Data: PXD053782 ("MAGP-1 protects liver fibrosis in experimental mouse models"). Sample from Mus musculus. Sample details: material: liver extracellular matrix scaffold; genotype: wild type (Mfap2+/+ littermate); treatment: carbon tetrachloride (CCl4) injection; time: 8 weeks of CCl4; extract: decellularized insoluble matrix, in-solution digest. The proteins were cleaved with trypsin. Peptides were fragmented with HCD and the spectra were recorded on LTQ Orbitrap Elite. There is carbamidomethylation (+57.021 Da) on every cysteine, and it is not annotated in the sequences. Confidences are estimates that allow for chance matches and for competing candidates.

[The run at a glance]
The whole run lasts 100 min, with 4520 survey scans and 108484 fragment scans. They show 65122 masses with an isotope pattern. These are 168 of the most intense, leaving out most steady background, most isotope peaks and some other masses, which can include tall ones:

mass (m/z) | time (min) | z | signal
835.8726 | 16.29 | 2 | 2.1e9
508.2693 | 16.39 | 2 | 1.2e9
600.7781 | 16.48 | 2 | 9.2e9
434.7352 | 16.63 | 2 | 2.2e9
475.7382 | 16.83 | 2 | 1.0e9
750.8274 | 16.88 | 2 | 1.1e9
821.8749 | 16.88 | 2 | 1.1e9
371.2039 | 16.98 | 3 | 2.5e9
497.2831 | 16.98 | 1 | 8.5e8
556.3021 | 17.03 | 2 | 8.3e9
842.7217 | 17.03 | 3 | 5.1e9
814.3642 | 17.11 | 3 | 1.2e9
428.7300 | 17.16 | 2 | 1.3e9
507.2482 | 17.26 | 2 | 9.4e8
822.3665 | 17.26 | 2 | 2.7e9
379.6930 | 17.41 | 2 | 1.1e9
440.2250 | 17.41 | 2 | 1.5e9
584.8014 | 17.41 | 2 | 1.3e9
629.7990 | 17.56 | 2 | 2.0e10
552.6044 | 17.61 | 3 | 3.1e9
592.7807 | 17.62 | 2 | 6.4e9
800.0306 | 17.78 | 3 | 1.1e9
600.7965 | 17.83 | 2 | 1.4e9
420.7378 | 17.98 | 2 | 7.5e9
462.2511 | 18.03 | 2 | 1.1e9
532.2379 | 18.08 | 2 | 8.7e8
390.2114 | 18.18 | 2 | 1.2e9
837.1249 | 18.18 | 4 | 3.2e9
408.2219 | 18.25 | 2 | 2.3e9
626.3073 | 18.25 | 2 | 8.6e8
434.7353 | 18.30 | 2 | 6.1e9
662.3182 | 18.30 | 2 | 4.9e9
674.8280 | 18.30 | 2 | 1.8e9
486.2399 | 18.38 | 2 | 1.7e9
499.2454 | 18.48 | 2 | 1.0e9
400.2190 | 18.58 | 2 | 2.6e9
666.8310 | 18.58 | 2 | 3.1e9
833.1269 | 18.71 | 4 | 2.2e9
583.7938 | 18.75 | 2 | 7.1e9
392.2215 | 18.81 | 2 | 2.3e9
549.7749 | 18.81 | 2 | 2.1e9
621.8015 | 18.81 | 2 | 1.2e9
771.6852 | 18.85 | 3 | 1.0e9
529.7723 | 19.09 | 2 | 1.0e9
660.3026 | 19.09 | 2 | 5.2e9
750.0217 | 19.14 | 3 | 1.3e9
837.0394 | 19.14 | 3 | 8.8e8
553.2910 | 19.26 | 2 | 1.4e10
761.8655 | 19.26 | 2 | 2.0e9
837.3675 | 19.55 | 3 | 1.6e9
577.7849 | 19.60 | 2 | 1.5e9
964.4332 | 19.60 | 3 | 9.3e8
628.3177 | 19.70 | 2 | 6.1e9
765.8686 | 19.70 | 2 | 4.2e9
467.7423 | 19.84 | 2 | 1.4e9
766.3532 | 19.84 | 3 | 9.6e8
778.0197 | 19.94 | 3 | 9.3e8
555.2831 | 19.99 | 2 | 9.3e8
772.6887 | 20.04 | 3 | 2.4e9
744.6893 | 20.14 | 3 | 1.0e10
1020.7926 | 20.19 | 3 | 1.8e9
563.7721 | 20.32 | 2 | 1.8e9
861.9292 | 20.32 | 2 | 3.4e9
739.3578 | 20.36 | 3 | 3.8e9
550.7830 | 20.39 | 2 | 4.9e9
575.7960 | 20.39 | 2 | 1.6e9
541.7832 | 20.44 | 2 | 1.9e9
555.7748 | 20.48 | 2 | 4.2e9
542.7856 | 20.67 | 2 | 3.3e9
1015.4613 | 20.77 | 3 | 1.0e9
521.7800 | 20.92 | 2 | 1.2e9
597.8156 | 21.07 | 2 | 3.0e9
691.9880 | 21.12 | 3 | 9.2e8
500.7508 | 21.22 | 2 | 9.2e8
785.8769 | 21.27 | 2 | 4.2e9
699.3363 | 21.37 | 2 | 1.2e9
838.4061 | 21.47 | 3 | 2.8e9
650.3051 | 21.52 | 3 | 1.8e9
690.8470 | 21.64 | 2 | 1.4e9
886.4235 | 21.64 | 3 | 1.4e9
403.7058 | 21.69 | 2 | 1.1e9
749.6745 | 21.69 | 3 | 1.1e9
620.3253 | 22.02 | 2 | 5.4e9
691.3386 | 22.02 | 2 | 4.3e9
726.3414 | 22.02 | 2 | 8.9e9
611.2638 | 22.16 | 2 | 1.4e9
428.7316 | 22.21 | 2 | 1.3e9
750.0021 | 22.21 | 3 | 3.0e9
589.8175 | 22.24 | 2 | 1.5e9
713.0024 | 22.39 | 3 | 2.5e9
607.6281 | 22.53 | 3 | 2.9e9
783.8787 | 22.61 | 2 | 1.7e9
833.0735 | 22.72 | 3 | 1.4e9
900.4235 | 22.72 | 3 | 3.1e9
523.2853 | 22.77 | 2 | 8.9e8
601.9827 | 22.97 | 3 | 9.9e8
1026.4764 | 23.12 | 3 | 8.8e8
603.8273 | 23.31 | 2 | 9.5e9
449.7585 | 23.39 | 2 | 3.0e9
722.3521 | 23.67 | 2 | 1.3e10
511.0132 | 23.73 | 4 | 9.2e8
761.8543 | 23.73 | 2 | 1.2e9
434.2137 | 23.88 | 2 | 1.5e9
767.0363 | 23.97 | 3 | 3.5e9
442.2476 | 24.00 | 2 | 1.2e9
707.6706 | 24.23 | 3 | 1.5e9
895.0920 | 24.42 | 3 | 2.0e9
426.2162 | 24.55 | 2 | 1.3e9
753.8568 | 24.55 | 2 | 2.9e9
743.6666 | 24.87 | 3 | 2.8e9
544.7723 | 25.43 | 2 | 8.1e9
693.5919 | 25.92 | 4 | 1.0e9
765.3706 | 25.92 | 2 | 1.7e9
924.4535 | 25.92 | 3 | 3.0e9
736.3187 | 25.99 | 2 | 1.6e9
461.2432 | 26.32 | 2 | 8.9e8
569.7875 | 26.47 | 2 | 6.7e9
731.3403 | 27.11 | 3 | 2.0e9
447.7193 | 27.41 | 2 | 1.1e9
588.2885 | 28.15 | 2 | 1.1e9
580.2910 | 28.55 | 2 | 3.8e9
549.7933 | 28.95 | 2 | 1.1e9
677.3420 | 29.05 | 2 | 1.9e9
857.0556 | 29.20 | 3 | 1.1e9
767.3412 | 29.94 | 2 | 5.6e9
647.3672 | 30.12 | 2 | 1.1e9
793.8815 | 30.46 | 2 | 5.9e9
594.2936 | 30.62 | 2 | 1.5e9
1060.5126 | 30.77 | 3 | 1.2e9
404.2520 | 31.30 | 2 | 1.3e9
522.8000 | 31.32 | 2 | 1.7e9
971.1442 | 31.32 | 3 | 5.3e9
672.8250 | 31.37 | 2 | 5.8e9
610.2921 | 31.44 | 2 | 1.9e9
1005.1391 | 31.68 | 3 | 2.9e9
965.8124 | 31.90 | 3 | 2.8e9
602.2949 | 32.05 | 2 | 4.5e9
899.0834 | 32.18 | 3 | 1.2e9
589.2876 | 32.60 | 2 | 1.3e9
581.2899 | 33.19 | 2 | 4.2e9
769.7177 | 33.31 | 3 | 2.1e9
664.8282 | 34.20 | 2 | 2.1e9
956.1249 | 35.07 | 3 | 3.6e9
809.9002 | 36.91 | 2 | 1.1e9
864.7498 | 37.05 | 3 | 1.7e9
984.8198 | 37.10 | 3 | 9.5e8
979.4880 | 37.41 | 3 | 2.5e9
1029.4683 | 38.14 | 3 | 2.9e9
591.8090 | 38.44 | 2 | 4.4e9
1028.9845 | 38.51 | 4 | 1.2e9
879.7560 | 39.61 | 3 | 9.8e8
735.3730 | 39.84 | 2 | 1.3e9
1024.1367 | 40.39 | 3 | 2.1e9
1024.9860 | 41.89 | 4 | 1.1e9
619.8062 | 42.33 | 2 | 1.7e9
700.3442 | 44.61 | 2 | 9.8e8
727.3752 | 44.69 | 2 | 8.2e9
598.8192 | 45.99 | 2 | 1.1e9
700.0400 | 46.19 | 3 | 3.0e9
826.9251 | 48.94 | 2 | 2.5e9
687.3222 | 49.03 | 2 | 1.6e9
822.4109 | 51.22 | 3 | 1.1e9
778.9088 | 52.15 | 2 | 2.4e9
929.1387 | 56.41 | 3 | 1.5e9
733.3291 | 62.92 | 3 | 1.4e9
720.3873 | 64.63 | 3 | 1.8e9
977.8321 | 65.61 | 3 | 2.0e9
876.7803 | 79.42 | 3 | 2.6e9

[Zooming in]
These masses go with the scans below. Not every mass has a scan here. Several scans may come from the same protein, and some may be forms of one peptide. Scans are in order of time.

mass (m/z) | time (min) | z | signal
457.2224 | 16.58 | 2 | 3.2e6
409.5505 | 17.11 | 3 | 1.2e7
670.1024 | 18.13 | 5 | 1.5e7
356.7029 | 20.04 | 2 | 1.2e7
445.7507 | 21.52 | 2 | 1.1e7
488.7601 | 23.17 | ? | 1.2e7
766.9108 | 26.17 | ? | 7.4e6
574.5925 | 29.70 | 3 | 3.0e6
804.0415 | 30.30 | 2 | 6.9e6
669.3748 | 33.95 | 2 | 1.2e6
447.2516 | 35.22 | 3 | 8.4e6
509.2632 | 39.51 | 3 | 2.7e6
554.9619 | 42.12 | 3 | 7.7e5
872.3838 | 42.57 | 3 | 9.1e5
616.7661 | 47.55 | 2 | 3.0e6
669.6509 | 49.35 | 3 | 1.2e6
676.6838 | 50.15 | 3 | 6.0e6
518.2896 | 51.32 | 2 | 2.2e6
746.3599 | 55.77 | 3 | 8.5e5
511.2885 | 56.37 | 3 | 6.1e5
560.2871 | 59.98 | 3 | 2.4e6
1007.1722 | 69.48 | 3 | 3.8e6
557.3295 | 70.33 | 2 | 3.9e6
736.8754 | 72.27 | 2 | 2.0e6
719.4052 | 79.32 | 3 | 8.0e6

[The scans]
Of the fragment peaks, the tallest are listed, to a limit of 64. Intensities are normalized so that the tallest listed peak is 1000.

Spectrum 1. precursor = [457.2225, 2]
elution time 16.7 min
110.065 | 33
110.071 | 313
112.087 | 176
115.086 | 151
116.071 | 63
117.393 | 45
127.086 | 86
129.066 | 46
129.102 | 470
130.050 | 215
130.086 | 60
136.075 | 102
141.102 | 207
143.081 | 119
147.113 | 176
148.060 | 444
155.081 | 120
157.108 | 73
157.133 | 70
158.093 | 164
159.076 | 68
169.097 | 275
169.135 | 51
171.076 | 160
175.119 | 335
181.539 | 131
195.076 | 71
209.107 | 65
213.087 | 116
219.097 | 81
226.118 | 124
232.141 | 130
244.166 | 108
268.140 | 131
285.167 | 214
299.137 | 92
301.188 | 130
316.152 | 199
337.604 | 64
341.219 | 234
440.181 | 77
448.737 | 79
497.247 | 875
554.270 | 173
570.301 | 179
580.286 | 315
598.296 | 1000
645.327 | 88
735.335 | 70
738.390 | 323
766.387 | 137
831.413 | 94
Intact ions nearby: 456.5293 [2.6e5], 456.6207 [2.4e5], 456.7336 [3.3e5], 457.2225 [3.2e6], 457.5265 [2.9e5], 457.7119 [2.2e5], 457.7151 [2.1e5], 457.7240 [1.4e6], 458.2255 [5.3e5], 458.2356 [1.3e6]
What each peak is:
148.06 y1
219.10 y2
316.15 y3
285.17 b2
497.25 b4
598.30 b5
766.39 b7
130.05 y1-H2O
268.14 b2-NH3
580.29 b5-H2O
570.30 a5
738.39 a7
112.09 imm R-NH3
Top hit: RQPDTPAE [99%]
From: Maleylacetoacetate isomerase (Gstz1, Q9WVL0)

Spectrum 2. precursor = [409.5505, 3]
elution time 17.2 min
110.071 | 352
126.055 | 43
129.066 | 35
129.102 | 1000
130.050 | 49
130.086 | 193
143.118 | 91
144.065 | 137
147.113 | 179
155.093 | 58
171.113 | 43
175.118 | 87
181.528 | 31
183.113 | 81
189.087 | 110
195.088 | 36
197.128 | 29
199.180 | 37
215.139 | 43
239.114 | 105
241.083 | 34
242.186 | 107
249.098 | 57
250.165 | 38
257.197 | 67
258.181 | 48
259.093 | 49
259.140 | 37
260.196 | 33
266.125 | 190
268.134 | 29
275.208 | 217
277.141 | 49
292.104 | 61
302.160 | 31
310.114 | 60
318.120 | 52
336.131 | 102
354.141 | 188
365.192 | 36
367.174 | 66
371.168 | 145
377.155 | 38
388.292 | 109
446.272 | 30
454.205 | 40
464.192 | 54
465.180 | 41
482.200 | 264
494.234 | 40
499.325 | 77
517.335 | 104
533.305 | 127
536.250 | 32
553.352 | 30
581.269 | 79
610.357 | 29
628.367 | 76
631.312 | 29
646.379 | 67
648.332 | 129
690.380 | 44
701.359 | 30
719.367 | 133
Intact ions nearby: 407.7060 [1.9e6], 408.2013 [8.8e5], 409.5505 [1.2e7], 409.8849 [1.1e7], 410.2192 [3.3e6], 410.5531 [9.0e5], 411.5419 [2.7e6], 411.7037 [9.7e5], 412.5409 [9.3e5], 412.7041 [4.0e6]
What each peak is:
147.11 y1
275.21 y2
388.29 y3
517.34 y4
646.38 y5
354.14 b3
482.20 b4
581.27 b5
129.10 y1-H2O
130.09 y1-NH3
257.20 y2-H2O
258.18 y2-NH3
499.33 y4-H2O
250.17 y4-H2O++
628.37 y5-H2O
336.13 b3-H2O
464.19 b4-H2O
189.09 a2
454.21 a4
365.19 int HQV
367.17 int THQ
494.23 int HQVE
110.07 imm H
Top hit: DTHQVEELKK [99%]
From: Cingulin (Cgn, P59242)

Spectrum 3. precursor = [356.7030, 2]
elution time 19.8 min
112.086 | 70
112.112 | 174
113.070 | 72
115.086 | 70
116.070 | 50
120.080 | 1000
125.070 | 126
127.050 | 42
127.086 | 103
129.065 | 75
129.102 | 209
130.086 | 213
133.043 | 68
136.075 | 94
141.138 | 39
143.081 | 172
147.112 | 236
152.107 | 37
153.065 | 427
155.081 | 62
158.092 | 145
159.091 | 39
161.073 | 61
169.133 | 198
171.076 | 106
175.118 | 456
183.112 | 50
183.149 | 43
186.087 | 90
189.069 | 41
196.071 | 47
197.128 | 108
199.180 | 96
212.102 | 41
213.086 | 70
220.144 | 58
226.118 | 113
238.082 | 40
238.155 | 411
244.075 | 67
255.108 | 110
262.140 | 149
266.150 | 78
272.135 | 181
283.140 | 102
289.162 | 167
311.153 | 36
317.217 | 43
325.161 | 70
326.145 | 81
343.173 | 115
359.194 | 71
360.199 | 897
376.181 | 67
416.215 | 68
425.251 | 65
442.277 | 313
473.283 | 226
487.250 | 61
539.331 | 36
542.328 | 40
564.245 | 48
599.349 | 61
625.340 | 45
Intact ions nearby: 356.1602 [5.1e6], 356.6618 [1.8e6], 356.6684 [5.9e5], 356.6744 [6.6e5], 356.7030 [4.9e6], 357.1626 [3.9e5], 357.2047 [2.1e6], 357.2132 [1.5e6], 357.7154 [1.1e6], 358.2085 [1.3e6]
What each peak is:
147.11 y1
129.07 b2
186.09 b3
129.10 y1-H2O
130.09 y1-NH3
158.09 a3
Top hit: GAGVPPSK [70%]
From: Cullin-1 (Cul1, Q9WTX6), if the peptide is right

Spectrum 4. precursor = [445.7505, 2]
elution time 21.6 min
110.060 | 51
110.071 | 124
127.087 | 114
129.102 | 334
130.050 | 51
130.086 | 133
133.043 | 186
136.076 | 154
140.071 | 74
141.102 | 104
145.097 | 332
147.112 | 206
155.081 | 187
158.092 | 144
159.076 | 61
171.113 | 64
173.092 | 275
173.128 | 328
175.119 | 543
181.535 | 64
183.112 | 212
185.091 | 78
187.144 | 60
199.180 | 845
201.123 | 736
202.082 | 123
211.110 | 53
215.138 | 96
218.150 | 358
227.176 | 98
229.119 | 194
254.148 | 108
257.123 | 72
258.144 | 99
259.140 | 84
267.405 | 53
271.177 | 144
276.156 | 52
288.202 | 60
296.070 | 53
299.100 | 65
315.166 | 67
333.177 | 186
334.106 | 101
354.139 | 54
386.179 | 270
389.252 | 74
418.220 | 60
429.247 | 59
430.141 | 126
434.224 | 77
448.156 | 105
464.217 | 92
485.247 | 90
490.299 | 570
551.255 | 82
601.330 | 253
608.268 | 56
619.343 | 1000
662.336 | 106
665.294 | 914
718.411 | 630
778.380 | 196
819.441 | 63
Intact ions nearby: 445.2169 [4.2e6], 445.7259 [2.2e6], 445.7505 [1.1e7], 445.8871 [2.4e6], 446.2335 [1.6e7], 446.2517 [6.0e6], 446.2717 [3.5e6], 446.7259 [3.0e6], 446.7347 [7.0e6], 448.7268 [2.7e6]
What each peak is:
175.12 y1
288.20 y2
389.25 y3
490.30 y4
619.34 y5
718.41 y6
173.09 b2
158.09 y1-NH3
271.18 y2-NH3
601.33 y5-H2O
155.08 b2-H2O
254.15 b3-H2O
145.10 a2
Top hit: ATVETTLR [99%]
From: Cingulin (Cgn, P59242)
Probable co-eluting peptide: IIGGSMDAK, 2+, precursor 446.23. Ions: y1 147.11, y2 218.15, b2 227.18, y3 333.18, y4 464.22, y6 608.27, y7 665.29, y8 778.38

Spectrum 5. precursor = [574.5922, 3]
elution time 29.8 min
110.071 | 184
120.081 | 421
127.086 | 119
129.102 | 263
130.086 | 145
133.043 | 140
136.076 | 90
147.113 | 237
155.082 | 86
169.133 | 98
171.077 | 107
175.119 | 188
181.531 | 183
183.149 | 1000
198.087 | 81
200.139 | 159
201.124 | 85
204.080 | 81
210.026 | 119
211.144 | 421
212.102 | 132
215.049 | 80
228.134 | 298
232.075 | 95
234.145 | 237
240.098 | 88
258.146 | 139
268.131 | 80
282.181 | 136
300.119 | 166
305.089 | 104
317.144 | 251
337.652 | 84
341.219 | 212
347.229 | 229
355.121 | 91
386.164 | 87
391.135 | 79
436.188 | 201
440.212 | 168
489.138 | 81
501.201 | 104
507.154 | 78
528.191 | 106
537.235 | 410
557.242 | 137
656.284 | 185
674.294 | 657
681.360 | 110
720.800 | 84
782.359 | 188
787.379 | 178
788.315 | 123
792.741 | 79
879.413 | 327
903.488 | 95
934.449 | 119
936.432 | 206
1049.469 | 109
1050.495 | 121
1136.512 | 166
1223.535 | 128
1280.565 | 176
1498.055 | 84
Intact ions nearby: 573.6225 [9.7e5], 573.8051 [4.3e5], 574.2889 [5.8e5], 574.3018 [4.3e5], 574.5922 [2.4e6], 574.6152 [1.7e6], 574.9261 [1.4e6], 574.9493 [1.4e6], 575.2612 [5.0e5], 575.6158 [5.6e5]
What each peak is:
147.11 y1
436.19 y3
537.24 y4
674.29 y5
337.65 y5++
787.38 y6
934.45 y7
1049.47 y8
1136.51 y9
1223.54 y10
1280.57 y11
720.80 y12++
211.14 b2
282.18 b3
788.32 b8
129.10 y1-H2O
130.09 y1-NH3
258.15 y2-H2O
656.28 y5-H2O
183.15 a2
204.08 int AC-CO
232.08 int AC
528.19 int HTCE
110.07 imm H
120.08 imm F
133.04 imm C(cam)
Top hit: PLACGSSDFIHTCEK [99%]
From: Transcriptional repressor NF-X1 (Nfx1, B1AY10)

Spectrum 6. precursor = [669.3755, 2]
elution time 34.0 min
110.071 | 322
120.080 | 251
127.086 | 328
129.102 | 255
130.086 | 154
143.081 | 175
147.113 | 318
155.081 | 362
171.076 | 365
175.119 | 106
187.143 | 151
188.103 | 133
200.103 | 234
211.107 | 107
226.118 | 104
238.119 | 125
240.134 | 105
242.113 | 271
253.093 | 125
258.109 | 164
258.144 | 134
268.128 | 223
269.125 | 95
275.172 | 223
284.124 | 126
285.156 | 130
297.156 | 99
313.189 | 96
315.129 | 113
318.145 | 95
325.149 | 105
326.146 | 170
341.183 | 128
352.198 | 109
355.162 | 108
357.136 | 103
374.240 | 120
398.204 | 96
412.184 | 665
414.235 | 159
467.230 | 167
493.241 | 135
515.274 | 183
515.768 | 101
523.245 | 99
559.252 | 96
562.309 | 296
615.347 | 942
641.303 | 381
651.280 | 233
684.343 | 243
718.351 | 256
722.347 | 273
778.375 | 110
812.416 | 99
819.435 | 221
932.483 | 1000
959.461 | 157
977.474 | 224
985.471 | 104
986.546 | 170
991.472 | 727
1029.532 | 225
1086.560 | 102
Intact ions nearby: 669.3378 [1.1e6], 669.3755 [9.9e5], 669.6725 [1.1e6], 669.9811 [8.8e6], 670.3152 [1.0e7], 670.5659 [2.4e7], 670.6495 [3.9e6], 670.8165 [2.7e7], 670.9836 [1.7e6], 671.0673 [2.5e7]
What each peak is:
147.11 y1
986.55 y9
562.31 y10++
352.20 b3
467.23 b4
129.10 y1-H2O
130.09 y1-NH3
258.14 y2-H2O
187.14 a2
110.07 imm H
Top hit: TLHDQLVLAAEK [90%]
From: Angiotensinogen (Agt, P11859)

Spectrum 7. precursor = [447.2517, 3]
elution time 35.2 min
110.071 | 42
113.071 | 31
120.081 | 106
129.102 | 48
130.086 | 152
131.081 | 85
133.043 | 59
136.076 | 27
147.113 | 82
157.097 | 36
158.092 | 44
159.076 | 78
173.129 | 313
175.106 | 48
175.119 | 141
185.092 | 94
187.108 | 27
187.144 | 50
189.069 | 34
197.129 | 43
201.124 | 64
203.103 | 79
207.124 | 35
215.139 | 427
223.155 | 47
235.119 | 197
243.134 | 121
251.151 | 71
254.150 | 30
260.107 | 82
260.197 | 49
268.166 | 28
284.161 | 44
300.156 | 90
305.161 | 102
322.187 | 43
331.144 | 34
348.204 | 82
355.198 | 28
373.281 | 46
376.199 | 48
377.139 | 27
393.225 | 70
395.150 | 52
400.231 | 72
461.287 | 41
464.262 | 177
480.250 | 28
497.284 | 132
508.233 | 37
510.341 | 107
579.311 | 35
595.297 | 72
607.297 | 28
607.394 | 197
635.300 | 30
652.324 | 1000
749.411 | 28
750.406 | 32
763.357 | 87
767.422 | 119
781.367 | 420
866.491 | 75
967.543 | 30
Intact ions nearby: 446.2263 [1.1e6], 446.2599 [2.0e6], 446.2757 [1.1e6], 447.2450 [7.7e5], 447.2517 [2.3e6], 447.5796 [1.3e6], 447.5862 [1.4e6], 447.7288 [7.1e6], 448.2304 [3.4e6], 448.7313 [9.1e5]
What each peak is:
147.11 y1
260.20 y2
373.28 y3
187.14 y3++
510.34 y4
607.39 y5
767.42 y6
866.49 y7
967.54 y8
159.08 b2
129.10 y1-H2O
130.09 y1-NH3
254.15 b3-H2O
355.20 b4-H2O
131.08 a2
110.07 imm H
133.04 imm C(cam)
Top hit: ASITTVCPHIIK [99%]
From: E3 ubiquitin-protein ligase DTX3L (Dtx3l, Q3UIR3)

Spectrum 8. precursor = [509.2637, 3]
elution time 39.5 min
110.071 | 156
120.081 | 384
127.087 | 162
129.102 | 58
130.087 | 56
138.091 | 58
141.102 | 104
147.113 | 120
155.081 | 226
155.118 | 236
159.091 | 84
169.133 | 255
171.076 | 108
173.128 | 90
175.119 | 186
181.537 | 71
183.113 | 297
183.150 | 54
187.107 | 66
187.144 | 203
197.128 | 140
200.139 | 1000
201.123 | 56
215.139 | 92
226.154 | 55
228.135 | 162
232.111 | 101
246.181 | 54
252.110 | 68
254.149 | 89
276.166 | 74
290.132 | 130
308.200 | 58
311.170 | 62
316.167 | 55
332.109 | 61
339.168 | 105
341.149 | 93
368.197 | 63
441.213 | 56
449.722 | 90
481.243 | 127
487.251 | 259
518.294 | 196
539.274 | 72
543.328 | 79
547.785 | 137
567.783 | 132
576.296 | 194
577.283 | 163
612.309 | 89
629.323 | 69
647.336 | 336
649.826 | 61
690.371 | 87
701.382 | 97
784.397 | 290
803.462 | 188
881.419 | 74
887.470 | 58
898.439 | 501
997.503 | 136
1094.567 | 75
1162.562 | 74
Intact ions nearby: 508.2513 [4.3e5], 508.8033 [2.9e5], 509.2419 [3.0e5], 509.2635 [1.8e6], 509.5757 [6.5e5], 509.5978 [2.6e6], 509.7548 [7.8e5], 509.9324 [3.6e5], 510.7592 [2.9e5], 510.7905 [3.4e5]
What each peak is:
175.12 y1
276.17 y2
518.29 y4
647.34 y5
784.40 y6
898.44 y7
449.72 y7++
997.50 y8
1094.57 y9
547.79 y9++
576.30 y10++
649.83 y11++
228.14 b2
629.32 y5-H2O
881.42 y7-NH3
441.21 y7-NH3++
539.27 y9-NH3++
567.78 y10-NH3++
200.14 a2
127.09 int GP-CO
155.08 int GP
169.13 int PV-CO
187.14 int LT-CO
197.13 int PV
215.14 int LT
252.11 int NH
254.15 int GPV
311.17 int PVN
110.07 imm H
120.08 imm F
Top hit: NLFGPVNHEELTR [99%]
From: Cyclin-dependent kinase inhibitor 1B (Cdkn1b, P46414)

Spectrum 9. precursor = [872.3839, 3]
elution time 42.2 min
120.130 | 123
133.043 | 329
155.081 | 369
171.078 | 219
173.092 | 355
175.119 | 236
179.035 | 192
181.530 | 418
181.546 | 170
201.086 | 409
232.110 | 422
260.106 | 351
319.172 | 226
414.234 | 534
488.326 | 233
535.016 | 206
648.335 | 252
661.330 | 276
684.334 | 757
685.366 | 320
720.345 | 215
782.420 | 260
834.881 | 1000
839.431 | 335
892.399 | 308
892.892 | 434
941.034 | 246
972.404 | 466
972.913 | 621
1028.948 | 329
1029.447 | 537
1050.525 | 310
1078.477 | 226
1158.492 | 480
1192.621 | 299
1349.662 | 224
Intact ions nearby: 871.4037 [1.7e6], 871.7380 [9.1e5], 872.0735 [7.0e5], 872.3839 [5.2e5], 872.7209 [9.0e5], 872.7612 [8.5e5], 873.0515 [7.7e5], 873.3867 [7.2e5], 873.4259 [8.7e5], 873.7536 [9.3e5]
What each peak is:
175.12 y1
319.17 y3
648.34 y6
684.33 y12++
834.88 y15++
892.40 y16++
972.40 y17++
1028.95 y18++
1078.48 y19++
1158.49 y20++
201.09 b2
1349.66 y12-H2O
173.09 a2
232.11 int VC-CO
260.11 int VC
133.04 imm C(cam)
972.91 y17++ M+1
1029.45 y18++ M+1
Top hit: EAVCVLCN[+0.9840]GEDYRGEVDVTESGR [99%]
From: Hepatocyte growth factor-like protein (Mst1, P26928)

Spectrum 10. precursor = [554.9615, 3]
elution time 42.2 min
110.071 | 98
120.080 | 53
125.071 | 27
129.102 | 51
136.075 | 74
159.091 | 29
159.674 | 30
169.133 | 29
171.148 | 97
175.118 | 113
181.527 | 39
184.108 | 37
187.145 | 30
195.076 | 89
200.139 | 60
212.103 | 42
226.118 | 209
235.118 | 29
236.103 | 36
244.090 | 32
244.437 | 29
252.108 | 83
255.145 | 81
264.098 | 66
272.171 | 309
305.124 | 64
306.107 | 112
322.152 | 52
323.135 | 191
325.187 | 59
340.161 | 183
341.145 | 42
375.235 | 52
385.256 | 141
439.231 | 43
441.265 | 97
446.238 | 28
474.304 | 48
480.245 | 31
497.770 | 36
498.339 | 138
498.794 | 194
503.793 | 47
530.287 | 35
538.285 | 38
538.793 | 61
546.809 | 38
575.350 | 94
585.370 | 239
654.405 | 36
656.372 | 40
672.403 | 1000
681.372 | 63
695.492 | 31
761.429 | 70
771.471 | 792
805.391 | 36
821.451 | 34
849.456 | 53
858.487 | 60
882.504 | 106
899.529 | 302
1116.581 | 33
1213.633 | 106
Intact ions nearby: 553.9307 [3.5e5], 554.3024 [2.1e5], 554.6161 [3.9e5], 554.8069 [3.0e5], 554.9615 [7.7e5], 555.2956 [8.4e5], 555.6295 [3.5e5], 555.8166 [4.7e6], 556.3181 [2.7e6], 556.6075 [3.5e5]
What each peak is:
175.12 y1
375.24 y3
474.30 y4
575.35 y5
761.43 y6
858.49 y7
530.29 y9++
1116.58 y10
1213.63 y11
805.39 b9
171.15 a2
110.07 imm H
159.09 imm W
Top hit: VVGGHPGNSPWTVSLR [90%]
From: Hepatocyte growth factor-like protein (Mst1, P26928)
Probable co-eluting peptide: NPQVSSLLPR, 2+, precursor 555.82. Ions: b2 212.10, y2 272.17, b3 340.16, y3 385.26, b4 439.23, y4 498.34, y5 585.37, y6 672.40, y7 771.47, y8 899.53

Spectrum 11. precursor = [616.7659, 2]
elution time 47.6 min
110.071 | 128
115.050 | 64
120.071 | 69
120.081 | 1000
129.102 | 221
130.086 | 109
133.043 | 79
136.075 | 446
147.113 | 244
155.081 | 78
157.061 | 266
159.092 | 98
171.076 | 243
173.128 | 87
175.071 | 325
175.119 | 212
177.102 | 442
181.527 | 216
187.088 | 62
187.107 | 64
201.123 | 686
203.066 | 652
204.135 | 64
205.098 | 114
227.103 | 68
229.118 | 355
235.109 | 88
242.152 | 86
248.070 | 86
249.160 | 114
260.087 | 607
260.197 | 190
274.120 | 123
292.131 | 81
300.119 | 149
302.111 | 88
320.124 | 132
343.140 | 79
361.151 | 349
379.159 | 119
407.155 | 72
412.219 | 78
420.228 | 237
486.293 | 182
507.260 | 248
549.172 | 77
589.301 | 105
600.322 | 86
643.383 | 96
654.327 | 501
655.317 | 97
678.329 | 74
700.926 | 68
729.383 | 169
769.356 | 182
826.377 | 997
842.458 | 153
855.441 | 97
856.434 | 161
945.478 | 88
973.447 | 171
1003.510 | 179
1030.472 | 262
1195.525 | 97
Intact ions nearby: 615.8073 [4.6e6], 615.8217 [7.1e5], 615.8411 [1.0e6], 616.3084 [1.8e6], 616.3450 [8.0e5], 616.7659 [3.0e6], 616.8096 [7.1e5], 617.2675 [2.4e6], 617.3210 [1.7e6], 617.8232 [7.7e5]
What each peak is:
147.11 y1
260.20 y2
420.23 y3
507.26 y4
654.33 y5
769.36 y6
826.38 y7
973.45 y8
1030.47 y9
203.07 b2
260.09 b3
407.16 b4
129.10 y1-H2O
130.09 y1-NH3
175.07 a2
379.16 a4
177.10 int GF-CO
205.10 int GF
235.11 int FS
248.07 int SC
274.12 int CL
320.12 int DGF
120.08 imm F
133.04 imm C(cam)
Top hit: SDGFGDFSCLK [99%]
From: Transcriptional repressor NF-X1 (Nfx1, B1AY10)

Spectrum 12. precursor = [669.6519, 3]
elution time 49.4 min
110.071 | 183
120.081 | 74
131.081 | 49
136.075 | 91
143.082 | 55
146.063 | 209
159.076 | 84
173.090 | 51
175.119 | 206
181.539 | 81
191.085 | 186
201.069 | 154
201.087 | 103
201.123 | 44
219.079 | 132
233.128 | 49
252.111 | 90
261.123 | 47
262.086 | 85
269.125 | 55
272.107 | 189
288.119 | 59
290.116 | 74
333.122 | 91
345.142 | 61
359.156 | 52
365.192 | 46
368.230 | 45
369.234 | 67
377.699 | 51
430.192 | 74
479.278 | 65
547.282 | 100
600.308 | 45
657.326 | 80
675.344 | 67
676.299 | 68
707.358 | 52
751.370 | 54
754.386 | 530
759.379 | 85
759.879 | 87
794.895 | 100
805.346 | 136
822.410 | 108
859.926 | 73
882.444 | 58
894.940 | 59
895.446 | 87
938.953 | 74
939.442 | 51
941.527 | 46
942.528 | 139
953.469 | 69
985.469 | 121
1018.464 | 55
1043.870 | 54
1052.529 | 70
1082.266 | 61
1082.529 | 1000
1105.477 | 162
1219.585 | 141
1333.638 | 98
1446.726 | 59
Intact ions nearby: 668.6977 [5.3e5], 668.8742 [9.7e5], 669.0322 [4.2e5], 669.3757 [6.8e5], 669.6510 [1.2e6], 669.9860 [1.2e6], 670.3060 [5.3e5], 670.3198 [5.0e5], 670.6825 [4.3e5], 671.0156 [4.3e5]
What each peak is:
175.12 y1
547.28 y5
675.34 y6
822.41 y7
985.47 y8
1082.53 y9
1219.59 y10
1333.64 y11
1446.73 y12
759.38 y13++
794.90 y14++
894.94 y16++
219.08 b2
290.12 b3
657.33 y6-H2O
201.07 b2-H2O
272.11 b3-H2O
191.09 a2
131.08 int SA-CO
143.08 int AA
159.08 int SA
173.09 int AE-CO
201.09 int AE
201.12 int SL
233.13 int PY-CO
252.11 int NH
261.12 int PY
288.12 int SAE
359.16 int SAEA
365.19 int LNH
110.07 imm H
120.08 imm F
136.08 imm Y
759.88 y13++ M+1
895.45 y16++ M+1
Top hit: MSAEAALNHPYFQSLGDR [99%]
From: Cyclin-dependent kinase 18 (Cdk18, Q04899)

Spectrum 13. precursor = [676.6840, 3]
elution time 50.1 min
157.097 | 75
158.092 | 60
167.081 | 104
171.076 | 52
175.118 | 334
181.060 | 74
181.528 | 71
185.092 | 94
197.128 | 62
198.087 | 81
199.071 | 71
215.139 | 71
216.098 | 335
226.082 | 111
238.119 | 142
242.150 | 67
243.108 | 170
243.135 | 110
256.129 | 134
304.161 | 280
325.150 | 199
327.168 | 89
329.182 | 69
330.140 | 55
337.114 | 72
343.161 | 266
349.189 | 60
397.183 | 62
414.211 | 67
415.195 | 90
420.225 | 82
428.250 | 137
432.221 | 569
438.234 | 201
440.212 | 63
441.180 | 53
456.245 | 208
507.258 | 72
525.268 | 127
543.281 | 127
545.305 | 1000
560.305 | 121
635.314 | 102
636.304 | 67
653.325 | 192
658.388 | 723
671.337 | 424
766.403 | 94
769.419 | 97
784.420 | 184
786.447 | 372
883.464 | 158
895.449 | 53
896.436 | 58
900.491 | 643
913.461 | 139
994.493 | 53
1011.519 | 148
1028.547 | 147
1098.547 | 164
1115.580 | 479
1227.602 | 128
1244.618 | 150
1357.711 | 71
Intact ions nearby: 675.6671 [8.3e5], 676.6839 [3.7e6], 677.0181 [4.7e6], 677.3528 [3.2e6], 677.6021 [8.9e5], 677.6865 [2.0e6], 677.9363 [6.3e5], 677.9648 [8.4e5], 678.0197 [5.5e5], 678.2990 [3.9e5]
What each peak is:
175.12 y1
304.16 y2
432.22 y3
545.31 y4
658.39 y5
786.45 y6
900.49 y7
1028.55 y8
1115.58 y9
1244.62 y10
1357.71 y11
185.09 b2
256.13 b3
343.16 b4
456.25 b5
543.28 b6
671.34 b7
784.42 b8
913.46 b9
158.09 y1-NH3
414.21 y3-H2O
415.20 y3-NH3
769.42 y6-NH3
883.46 y7-NH3
1011.52 y8-NH3
1098.55 y9-NH3
1227.60 y10-NH3
167.08 b2-H2O
238.12 b3-H2O
325.15 b4-H2O
438.23 b5-H2O
525.27 b6-H2O
653.33 b7-H2O
766.40 b8-H2O
895.45 b9-H2O
896.44 b9-NH3
157.10 a2
428.25 a5
198.09 int SQ-H2O
215.14 int LE-CO
216.10 int SQ
242.15 int QL
243.11 int QN
243.14 int LE
329.18 int LSQ
330.14 int SQN
Top hit: PSASLSQLESQNQLLQER [99%]
From: Cingulin (Cgn, P59242)

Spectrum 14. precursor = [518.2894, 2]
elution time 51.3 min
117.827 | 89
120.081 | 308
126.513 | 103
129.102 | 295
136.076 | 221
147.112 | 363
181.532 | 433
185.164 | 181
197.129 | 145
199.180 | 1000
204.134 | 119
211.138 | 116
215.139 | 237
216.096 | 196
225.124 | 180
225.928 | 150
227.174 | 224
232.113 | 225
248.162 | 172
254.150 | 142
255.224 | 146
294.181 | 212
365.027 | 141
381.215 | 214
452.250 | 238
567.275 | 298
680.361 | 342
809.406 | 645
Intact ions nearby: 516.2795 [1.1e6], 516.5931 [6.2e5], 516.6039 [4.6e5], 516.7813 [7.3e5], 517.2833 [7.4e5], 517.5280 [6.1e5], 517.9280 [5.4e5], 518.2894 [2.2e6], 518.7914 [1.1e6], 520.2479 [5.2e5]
What each peak is:
147.11 y1
294.18 y2
381.22 y3
452.25 y4
567.28 y5
680.36 y6
809.41 y7
227.17 b2
129.10 y1-H2O
199.18 a2
120.08 imm F
Top hit: LIELDASFK [99%]
From: DENN domain containing 4A (Dennd4a, E9Q8V6)

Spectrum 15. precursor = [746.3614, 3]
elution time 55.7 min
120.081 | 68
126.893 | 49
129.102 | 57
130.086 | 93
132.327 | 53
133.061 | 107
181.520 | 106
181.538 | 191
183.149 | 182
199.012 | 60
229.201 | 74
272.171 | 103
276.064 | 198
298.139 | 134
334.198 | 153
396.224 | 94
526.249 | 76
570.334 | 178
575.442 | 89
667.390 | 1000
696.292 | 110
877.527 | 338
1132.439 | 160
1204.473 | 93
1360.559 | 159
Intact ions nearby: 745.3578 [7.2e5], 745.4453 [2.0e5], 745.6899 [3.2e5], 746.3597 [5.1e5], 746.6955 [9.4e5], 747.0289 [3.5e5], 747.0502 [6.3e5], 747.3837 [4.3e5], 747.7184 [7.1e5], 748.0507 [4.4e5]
What each peak is:
272.17 y2
570.33 y5
667.39 y6
334.20 y6++
877.53 y8
276.06 b2
1132.44 b9
1360.56 b11
396.22 int PGIQ
120.08 imm F
Top hit: DCLFENHSEVEPLPGIQPR [90%]
From: PDCD10 and GCKIII kinases-associated protein 1 (Pgcka1, Q99K99)

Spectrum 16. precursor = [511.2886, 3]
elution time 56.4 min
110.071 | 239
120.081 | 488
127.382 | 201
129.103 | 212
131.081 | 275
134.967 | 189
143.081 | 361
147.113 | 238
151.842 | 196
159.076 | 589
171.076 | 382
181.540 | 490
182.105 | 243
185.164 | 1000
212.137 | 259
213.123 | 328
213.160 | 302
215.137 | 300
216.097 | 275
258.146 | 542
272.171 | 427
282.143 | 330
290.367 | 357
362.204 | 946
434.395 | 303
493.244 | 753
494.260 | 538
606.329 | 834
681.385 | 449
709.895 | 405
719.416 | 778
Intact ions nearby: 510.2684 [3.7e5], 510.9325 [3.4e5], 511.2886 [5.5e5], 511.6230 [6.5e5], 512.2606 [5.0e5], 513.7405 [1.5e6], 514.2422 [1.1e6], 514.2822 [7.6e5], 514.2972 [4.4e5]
What each peak is:
147.11 y1
362.20 y3
493.24 y4
606.33 y5
719.42 y6
213.16 b2
129.10 y1-H2O
258.15 y2-NH3
185.16 a2
131.08 int SA-CO
159.08 int SA
216.10 int SQ
Top hit: VLSAVGSAQLLMSQK [90%]
From: Disks large-associated protein 4 (Dlgap4, B1AZP2)

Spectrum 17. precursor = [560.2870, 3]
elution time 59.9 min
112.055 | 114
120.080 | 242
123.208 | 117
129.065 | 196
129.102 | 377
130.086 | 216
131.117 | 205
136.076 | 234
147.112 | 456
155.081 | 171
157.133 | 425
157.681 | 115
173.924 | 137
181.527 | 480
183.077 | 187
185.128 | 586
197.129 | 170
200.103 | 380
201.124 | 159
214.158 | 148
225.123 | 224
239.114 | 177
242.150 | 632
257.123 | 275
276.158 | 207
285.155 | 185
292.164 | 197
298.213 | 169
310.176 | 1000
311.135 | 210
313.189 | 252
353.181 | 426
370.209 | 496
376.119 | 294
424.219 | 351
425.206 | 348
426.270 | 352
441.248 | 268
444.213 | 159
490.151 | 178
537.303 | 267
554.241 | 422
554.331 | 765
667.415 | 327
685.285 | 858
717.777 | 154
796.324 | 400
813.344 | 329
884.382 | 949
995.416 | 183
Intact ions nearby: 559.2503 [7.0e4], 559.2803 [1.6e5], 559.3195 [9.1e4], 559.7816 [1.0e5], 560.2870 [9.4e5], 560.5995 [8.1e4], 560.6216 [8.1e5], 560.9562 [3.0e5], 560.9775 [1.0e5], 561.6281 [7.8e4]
What each peak is:
147.11 y1
310.18 y2
425.21 y3
554.24 y4
685.29 y5
813.34 y6
884.38 y7
185.13 b2
298.21 b3
426.27 b4
554.33 b5
667.42 b6
129.10 y1-H2O
130.09 y1-NH3
292.16 y2-H2O
796.32 y6-NH3
995.42 y8-NH3
537.30 b5-NH3
157.13 a2
200.10 int QA
242.15 int LQ
257.12 int QQ
313.19 int ALQ
370.21 int LQQ
376.12 int MED
441.25 int ALQQ
136.08 imm Y
Top hit: LALQQLQAQMEDYK [99%]
From: Cingulin (Cgn, P59242)

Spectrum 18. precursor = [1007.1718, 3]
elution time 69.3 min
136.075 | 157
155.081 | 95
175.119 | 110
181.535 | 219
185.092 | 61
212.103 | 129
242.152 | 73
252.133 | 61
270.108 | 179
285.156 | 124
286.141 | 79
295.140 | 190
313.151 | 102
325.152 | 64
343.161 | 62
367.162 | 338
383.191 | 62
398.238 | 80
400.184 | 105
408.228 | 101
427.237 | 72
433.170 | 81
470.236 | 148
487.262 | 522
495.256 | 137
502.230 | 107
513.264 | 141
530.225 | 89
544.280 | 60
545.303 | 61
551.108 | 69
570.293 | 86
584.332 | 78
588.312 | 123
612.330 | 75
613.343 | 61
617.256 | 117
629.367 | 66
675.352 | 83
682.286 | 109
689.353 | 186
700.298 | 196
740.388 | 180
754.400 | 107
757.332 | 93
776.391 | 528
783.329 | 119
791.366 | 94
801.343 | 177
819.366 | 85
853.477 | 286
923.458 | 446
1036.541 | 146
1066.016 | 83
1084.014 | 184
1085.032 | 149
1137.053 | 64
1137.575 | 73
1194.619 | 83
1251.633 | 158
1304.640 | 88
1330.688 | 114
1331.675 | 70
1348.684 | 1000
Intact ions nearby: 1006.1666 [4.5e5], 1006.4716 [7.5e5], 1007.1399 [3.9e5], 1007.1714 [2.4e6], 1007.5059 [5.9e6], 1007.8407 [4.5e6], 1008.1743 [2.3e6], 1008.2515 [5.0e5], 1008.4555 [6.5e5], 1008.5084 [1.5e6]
What each peak is:
175.12 y1
487.26 y5
588.31 y6
689.35 y7
776.39 y8
923.46 y9
1036.54 y10
1137.58 y11
1194.62 y12
1251.63 y13
1348.68 y14
1084.01 y22++
513.26 b6
612.33 b7
740.39 b8
853.48 b9
470.24 y5-NH3
570.29 y6-H2O
286.14 y6-NH3++
1330.69 y14-H2O
1331.68 y14-NH3
495.26 b6-H2O
155.08 int PG
212.10 int PGG
252.13 int PPG
270.11 int PGD
285.16 int GVQ
313.15 int TPGG
343.16 int LGDG
367.16 int PPGD
398.24 int GVQL
400.18 int DGVQ
433.17 int PGDY
530.23 int PPGDY
617.26 int PPGDYS
136.08 imm Y
Top hit: VALGDGVQLPPGDYSTTPGGTLFSTTPGGTR [99%]
From: Eukaryotic translation initiation factor 4E-binding protein 1 (Eif4ebp1, Q60876)

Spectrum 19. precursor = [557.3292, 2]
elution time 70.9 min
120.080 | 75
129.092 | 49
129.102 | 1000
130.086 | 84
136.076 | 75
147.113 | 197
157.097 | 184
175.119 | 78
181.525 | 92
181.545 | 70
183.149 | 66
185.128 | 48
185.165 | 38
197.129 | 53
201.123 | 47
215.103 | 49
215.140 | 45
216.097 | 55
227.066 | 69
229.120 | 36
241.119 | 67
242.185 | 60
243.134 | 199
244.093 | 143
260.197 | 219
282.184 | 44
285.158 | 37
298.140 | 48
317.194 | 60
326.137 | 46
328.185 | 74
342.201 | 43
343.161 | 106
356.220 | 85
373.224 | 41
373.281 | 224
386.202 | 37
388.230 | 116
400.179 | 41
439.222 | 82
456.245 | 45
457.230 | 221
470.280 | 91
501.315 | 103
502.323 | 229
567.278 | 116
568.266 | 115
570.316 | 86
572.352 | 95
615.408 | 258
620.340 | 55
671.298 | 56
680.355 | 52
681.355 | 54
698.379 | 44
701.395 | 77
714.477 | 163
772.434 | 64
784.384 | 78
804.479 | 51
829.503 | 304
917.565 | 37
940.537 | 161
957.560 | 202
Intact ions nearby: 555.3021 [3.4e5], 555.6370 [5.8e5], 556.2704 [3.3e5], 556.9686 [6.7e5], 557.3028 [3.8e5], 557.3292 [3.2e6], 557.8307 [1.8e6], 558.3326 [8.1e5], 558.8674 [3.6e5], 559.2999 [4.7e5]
What each peak is:
147.11 y1
260.20 y2
373.28 y3
502.32 y4
615.41 y5
714.48 y6
829.50 y7
957.56 y8
157.10 b2
285.16 b3
400.18 b4
130.09 y1-NH3
242.19 y2-H2O
940.54 y8-NH3
470.28 y8-H2O++
129.10 a2
215.10 int DV
215.14 int LE-CO
216.10 int QD-CO
243.13 int LE
244.09 int QD
328.19 int DVL
342.20 int VLE
343.16 int VQD
356.22 int LEI
456.25 int QDVL
457.23 int DVLE
Top hit: GVQDVLEILK [99%]
From: 2-Hydroxyacid oxidase 1 (Hao1, Q9WU19)

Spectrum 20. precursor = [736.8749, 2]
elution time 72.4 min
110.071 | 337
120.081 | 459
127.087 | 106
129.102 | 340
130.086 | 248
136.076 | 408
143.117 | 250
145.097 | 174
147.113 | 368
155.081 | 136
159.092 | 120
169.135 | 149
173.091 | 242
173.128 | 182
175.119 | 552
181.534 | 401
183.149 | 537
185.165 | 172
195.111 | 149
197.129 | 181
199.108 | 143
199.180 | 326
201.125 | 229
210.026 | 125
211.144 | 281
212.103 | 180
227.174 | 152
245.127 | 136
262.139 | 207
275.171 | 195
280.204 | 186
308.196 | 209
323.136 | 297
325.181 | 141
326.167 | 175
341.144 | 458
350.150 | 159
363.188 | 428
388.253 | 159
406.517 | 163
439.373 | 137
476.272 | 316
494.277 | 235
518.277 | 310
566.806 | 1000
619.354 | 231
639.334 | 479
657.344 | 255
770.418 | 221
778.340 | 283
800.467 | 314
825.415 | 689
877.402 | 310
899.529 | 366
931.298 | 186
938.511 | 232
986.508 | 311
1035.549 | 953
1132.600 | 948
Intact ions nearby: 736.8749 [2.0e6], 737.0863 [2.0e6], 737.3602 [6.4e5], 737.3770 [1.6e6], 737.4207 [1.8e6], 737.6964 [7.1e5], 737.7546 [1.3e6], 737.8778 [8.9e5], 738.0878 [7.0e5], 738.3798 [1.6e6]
What each peak is:
147.11 y1
262.14 y2
363.19 y3
476.27 y4
639.33 y5
825.42 y6
1035.55 y8
518.28 y8++
1132.60 y9
566.81 y9++
341.14 b4
129.10 y1-H2O
130.09 y1-NH3
323.14 b4-H2O
212.10 a3
145.10 int AT-CO
155.08 int AT-H2O
173.09 int AT
183.15 int PI-CO
195.11 int PP
199.11 int TP
211.14 int PI
308.20 int PPI
350.15 int WY
494.28 int PPIW
770.42 int PPIWYL
136.08 imm Y
159.09 imm W
Top hit: [-17.0265]-QGATPPIWYLTDK [99%]
From: Double-stranded RNA-specific adenosine deaminase (Adar, Q99MU3)
Probable co-eluting peptide: ILSLVSDPESGIVVNGQLIGAK, 3+, precursor 737.09. Ions: b2 227.17, y3 275.17, y4 388.25, y8 800.47, y9 899.53

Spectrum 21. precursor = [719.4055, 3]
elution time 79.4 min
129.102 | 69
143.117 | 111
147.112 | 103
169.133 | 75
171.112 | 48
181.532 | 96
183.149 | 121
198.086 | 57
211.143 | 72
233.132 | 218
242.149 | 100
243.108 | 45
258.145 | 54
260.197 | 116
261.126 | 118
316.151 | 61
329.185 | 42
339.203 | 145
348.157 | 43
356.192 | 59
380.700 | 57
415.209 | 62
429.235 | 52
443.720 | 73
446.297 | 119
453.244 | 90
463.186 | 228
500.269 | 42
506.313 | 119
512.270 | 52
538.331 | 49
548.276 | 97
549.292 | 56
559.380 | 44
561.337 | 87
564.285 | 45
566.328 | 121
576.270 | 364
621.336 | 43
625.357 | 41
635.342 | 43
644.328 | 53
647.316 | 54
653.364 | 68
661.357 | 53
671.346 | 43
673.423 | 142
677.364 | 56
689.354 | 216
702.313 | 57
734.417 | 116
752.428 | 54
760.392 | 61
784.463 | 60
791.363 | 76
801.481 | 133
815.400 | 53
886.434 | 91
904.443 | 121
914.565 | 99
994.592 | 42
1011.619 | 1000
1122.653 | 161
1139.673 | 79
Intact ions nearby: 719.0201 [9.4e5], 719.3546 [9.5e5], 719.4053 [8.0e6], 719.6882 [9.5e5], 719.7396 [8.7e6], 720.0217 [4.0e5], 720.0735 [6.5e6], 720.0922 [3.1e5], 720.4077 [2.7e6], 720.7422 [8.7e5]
What each peak is:
147.11 y1
260.20 y2
446.30 y4
559.38 y5
673.42 y6
801.48 y7
914.57 y8
1011.62 y9
506.31 y9++
1139.67 y10
261.13 b2
348.16 b3
463.19 b4
576.27 b5
689.35 b6
760.39 b7
904.44 b9
129.10 y1-H2O
784.46 y7-NH3
994.59 y9-NH3
1122.65 y10-NH3
561.34 y10-H2O++
512.27 b5-CH4SO
625.36 b6-CH4SO
671.35 b6-H2O
886.43 b9-H2O
233.13 a2
548.28 a5
661.36 a6
143.12 int GI-CO
171.11 int GI
183.15 int PL-CO
211.14 int PL
242.15 int IQ
243.11 int QN
258.15 int SGI
316.15 int ISD
339.20 int IQP
356.19 int LQN
429.24 int ISDL
453.24 int PLQN
566.33 int PLQNL
653.36 int PLQNLS
Top hit: M[+15.9949]ISDLIASGIQPLQNLSVLK [99%]
From: Maleylacetoacetate isomerase (Gstz1, Q9WVL0)

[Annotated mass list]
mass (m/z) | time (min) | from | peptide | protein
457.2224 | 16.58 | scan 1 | RQPDTPAE | Gstz1
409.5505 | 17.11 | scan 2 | DTHQVEELKK | Cgn
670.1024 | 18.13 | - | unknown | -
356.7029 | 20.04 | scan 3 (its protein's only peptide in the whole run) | GAGVPPSK (uncertain) | Cul1, if the peptide is right (rests on one peptide)
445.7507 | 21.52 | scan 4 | ATVETTLR | Cgn
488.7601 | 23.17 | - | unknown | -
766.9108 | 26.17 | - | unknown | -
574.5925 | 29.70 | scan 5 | PLACGSSDFIHTCEK | Nfx1
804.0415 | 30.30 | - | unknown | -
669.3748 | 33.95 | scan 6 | TLHDQLVLAAEK | Agt
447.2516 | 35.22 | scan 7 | ASITTVCPHIIK | Dtx3l
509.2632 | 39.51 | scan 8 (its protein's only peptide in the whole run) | NLFGPVNHEELTR | Cdkn1b (rests on one peptide)
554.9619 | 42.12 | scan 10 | VVGGHPGNSPWTVSLR | Mst1
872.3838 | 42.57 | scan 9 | EAVCVLCN[+0.9840]GEDYRGEVDVTESGR | Mst1
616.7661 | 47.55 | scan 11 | SDGFGDFSCLK | Nfx1
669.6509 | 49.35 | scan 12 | MSAEAALNHPYFQSLGDR | Cdk18
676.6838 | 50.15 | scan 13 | PSASLSQLESQNQLLQER | Cgn
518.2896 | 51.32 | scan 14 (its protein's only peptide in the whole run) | LIELDASFK | Dennd4a (rests on one peptide)
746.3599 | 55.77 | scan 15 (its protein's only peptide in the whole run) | DCLFENHSEVEPLPGIQPR | Pgcka1 (rests on one peptide)
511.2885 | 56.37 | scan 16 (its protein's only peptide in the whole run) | VLSAVGSAQLLMSQK | Dlgap4 (rests on one peptide)
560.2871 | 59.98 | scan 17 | LALQQLQAQMEDYK | Cgn
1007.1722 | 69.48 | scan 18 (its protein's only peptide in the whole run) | VALGDGVQLPPGDYSTTPGGTLFSTTPGGTR | Eif4ebp1 (rests on one peptide)
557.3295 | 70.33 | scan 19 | GVQDVLEILK | Hao1
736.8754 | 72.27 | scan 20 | [-17.0265]-QGATPPIWYLTDK | Adar
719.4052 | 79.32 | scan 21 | M[+15.9949]ISDLIASGIQPLQNLSVLK | Gstz1

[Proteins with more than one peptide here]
- Scans 1 and 21: 2 peptides of Maleylacetoacetate isomerase (Gstz1, Q9WVL0). These scans cover residues 101-120 and 206-213 of its 216 residues.
- Scans 2, 4, 13 and 17: 4 peptides of Cingulin (Cgn, P59242). These scans cover residues 611-620, 707-714, 855-868 and 1031-1048 of its 1191 residues.
- Scans 5 and 11: 2 peptides of Transcriptional repressor NF-X1 (Nfx1, B1AY10). These scans cover residues 543-553 and 623-637 of its 1114 residues.
- Scans 9 and 10: 2 peptides of Hepatocyte growth factor-like protein (Mst1, P26928). These scans cover residues 188-210 and 489-504 of its 716 residues.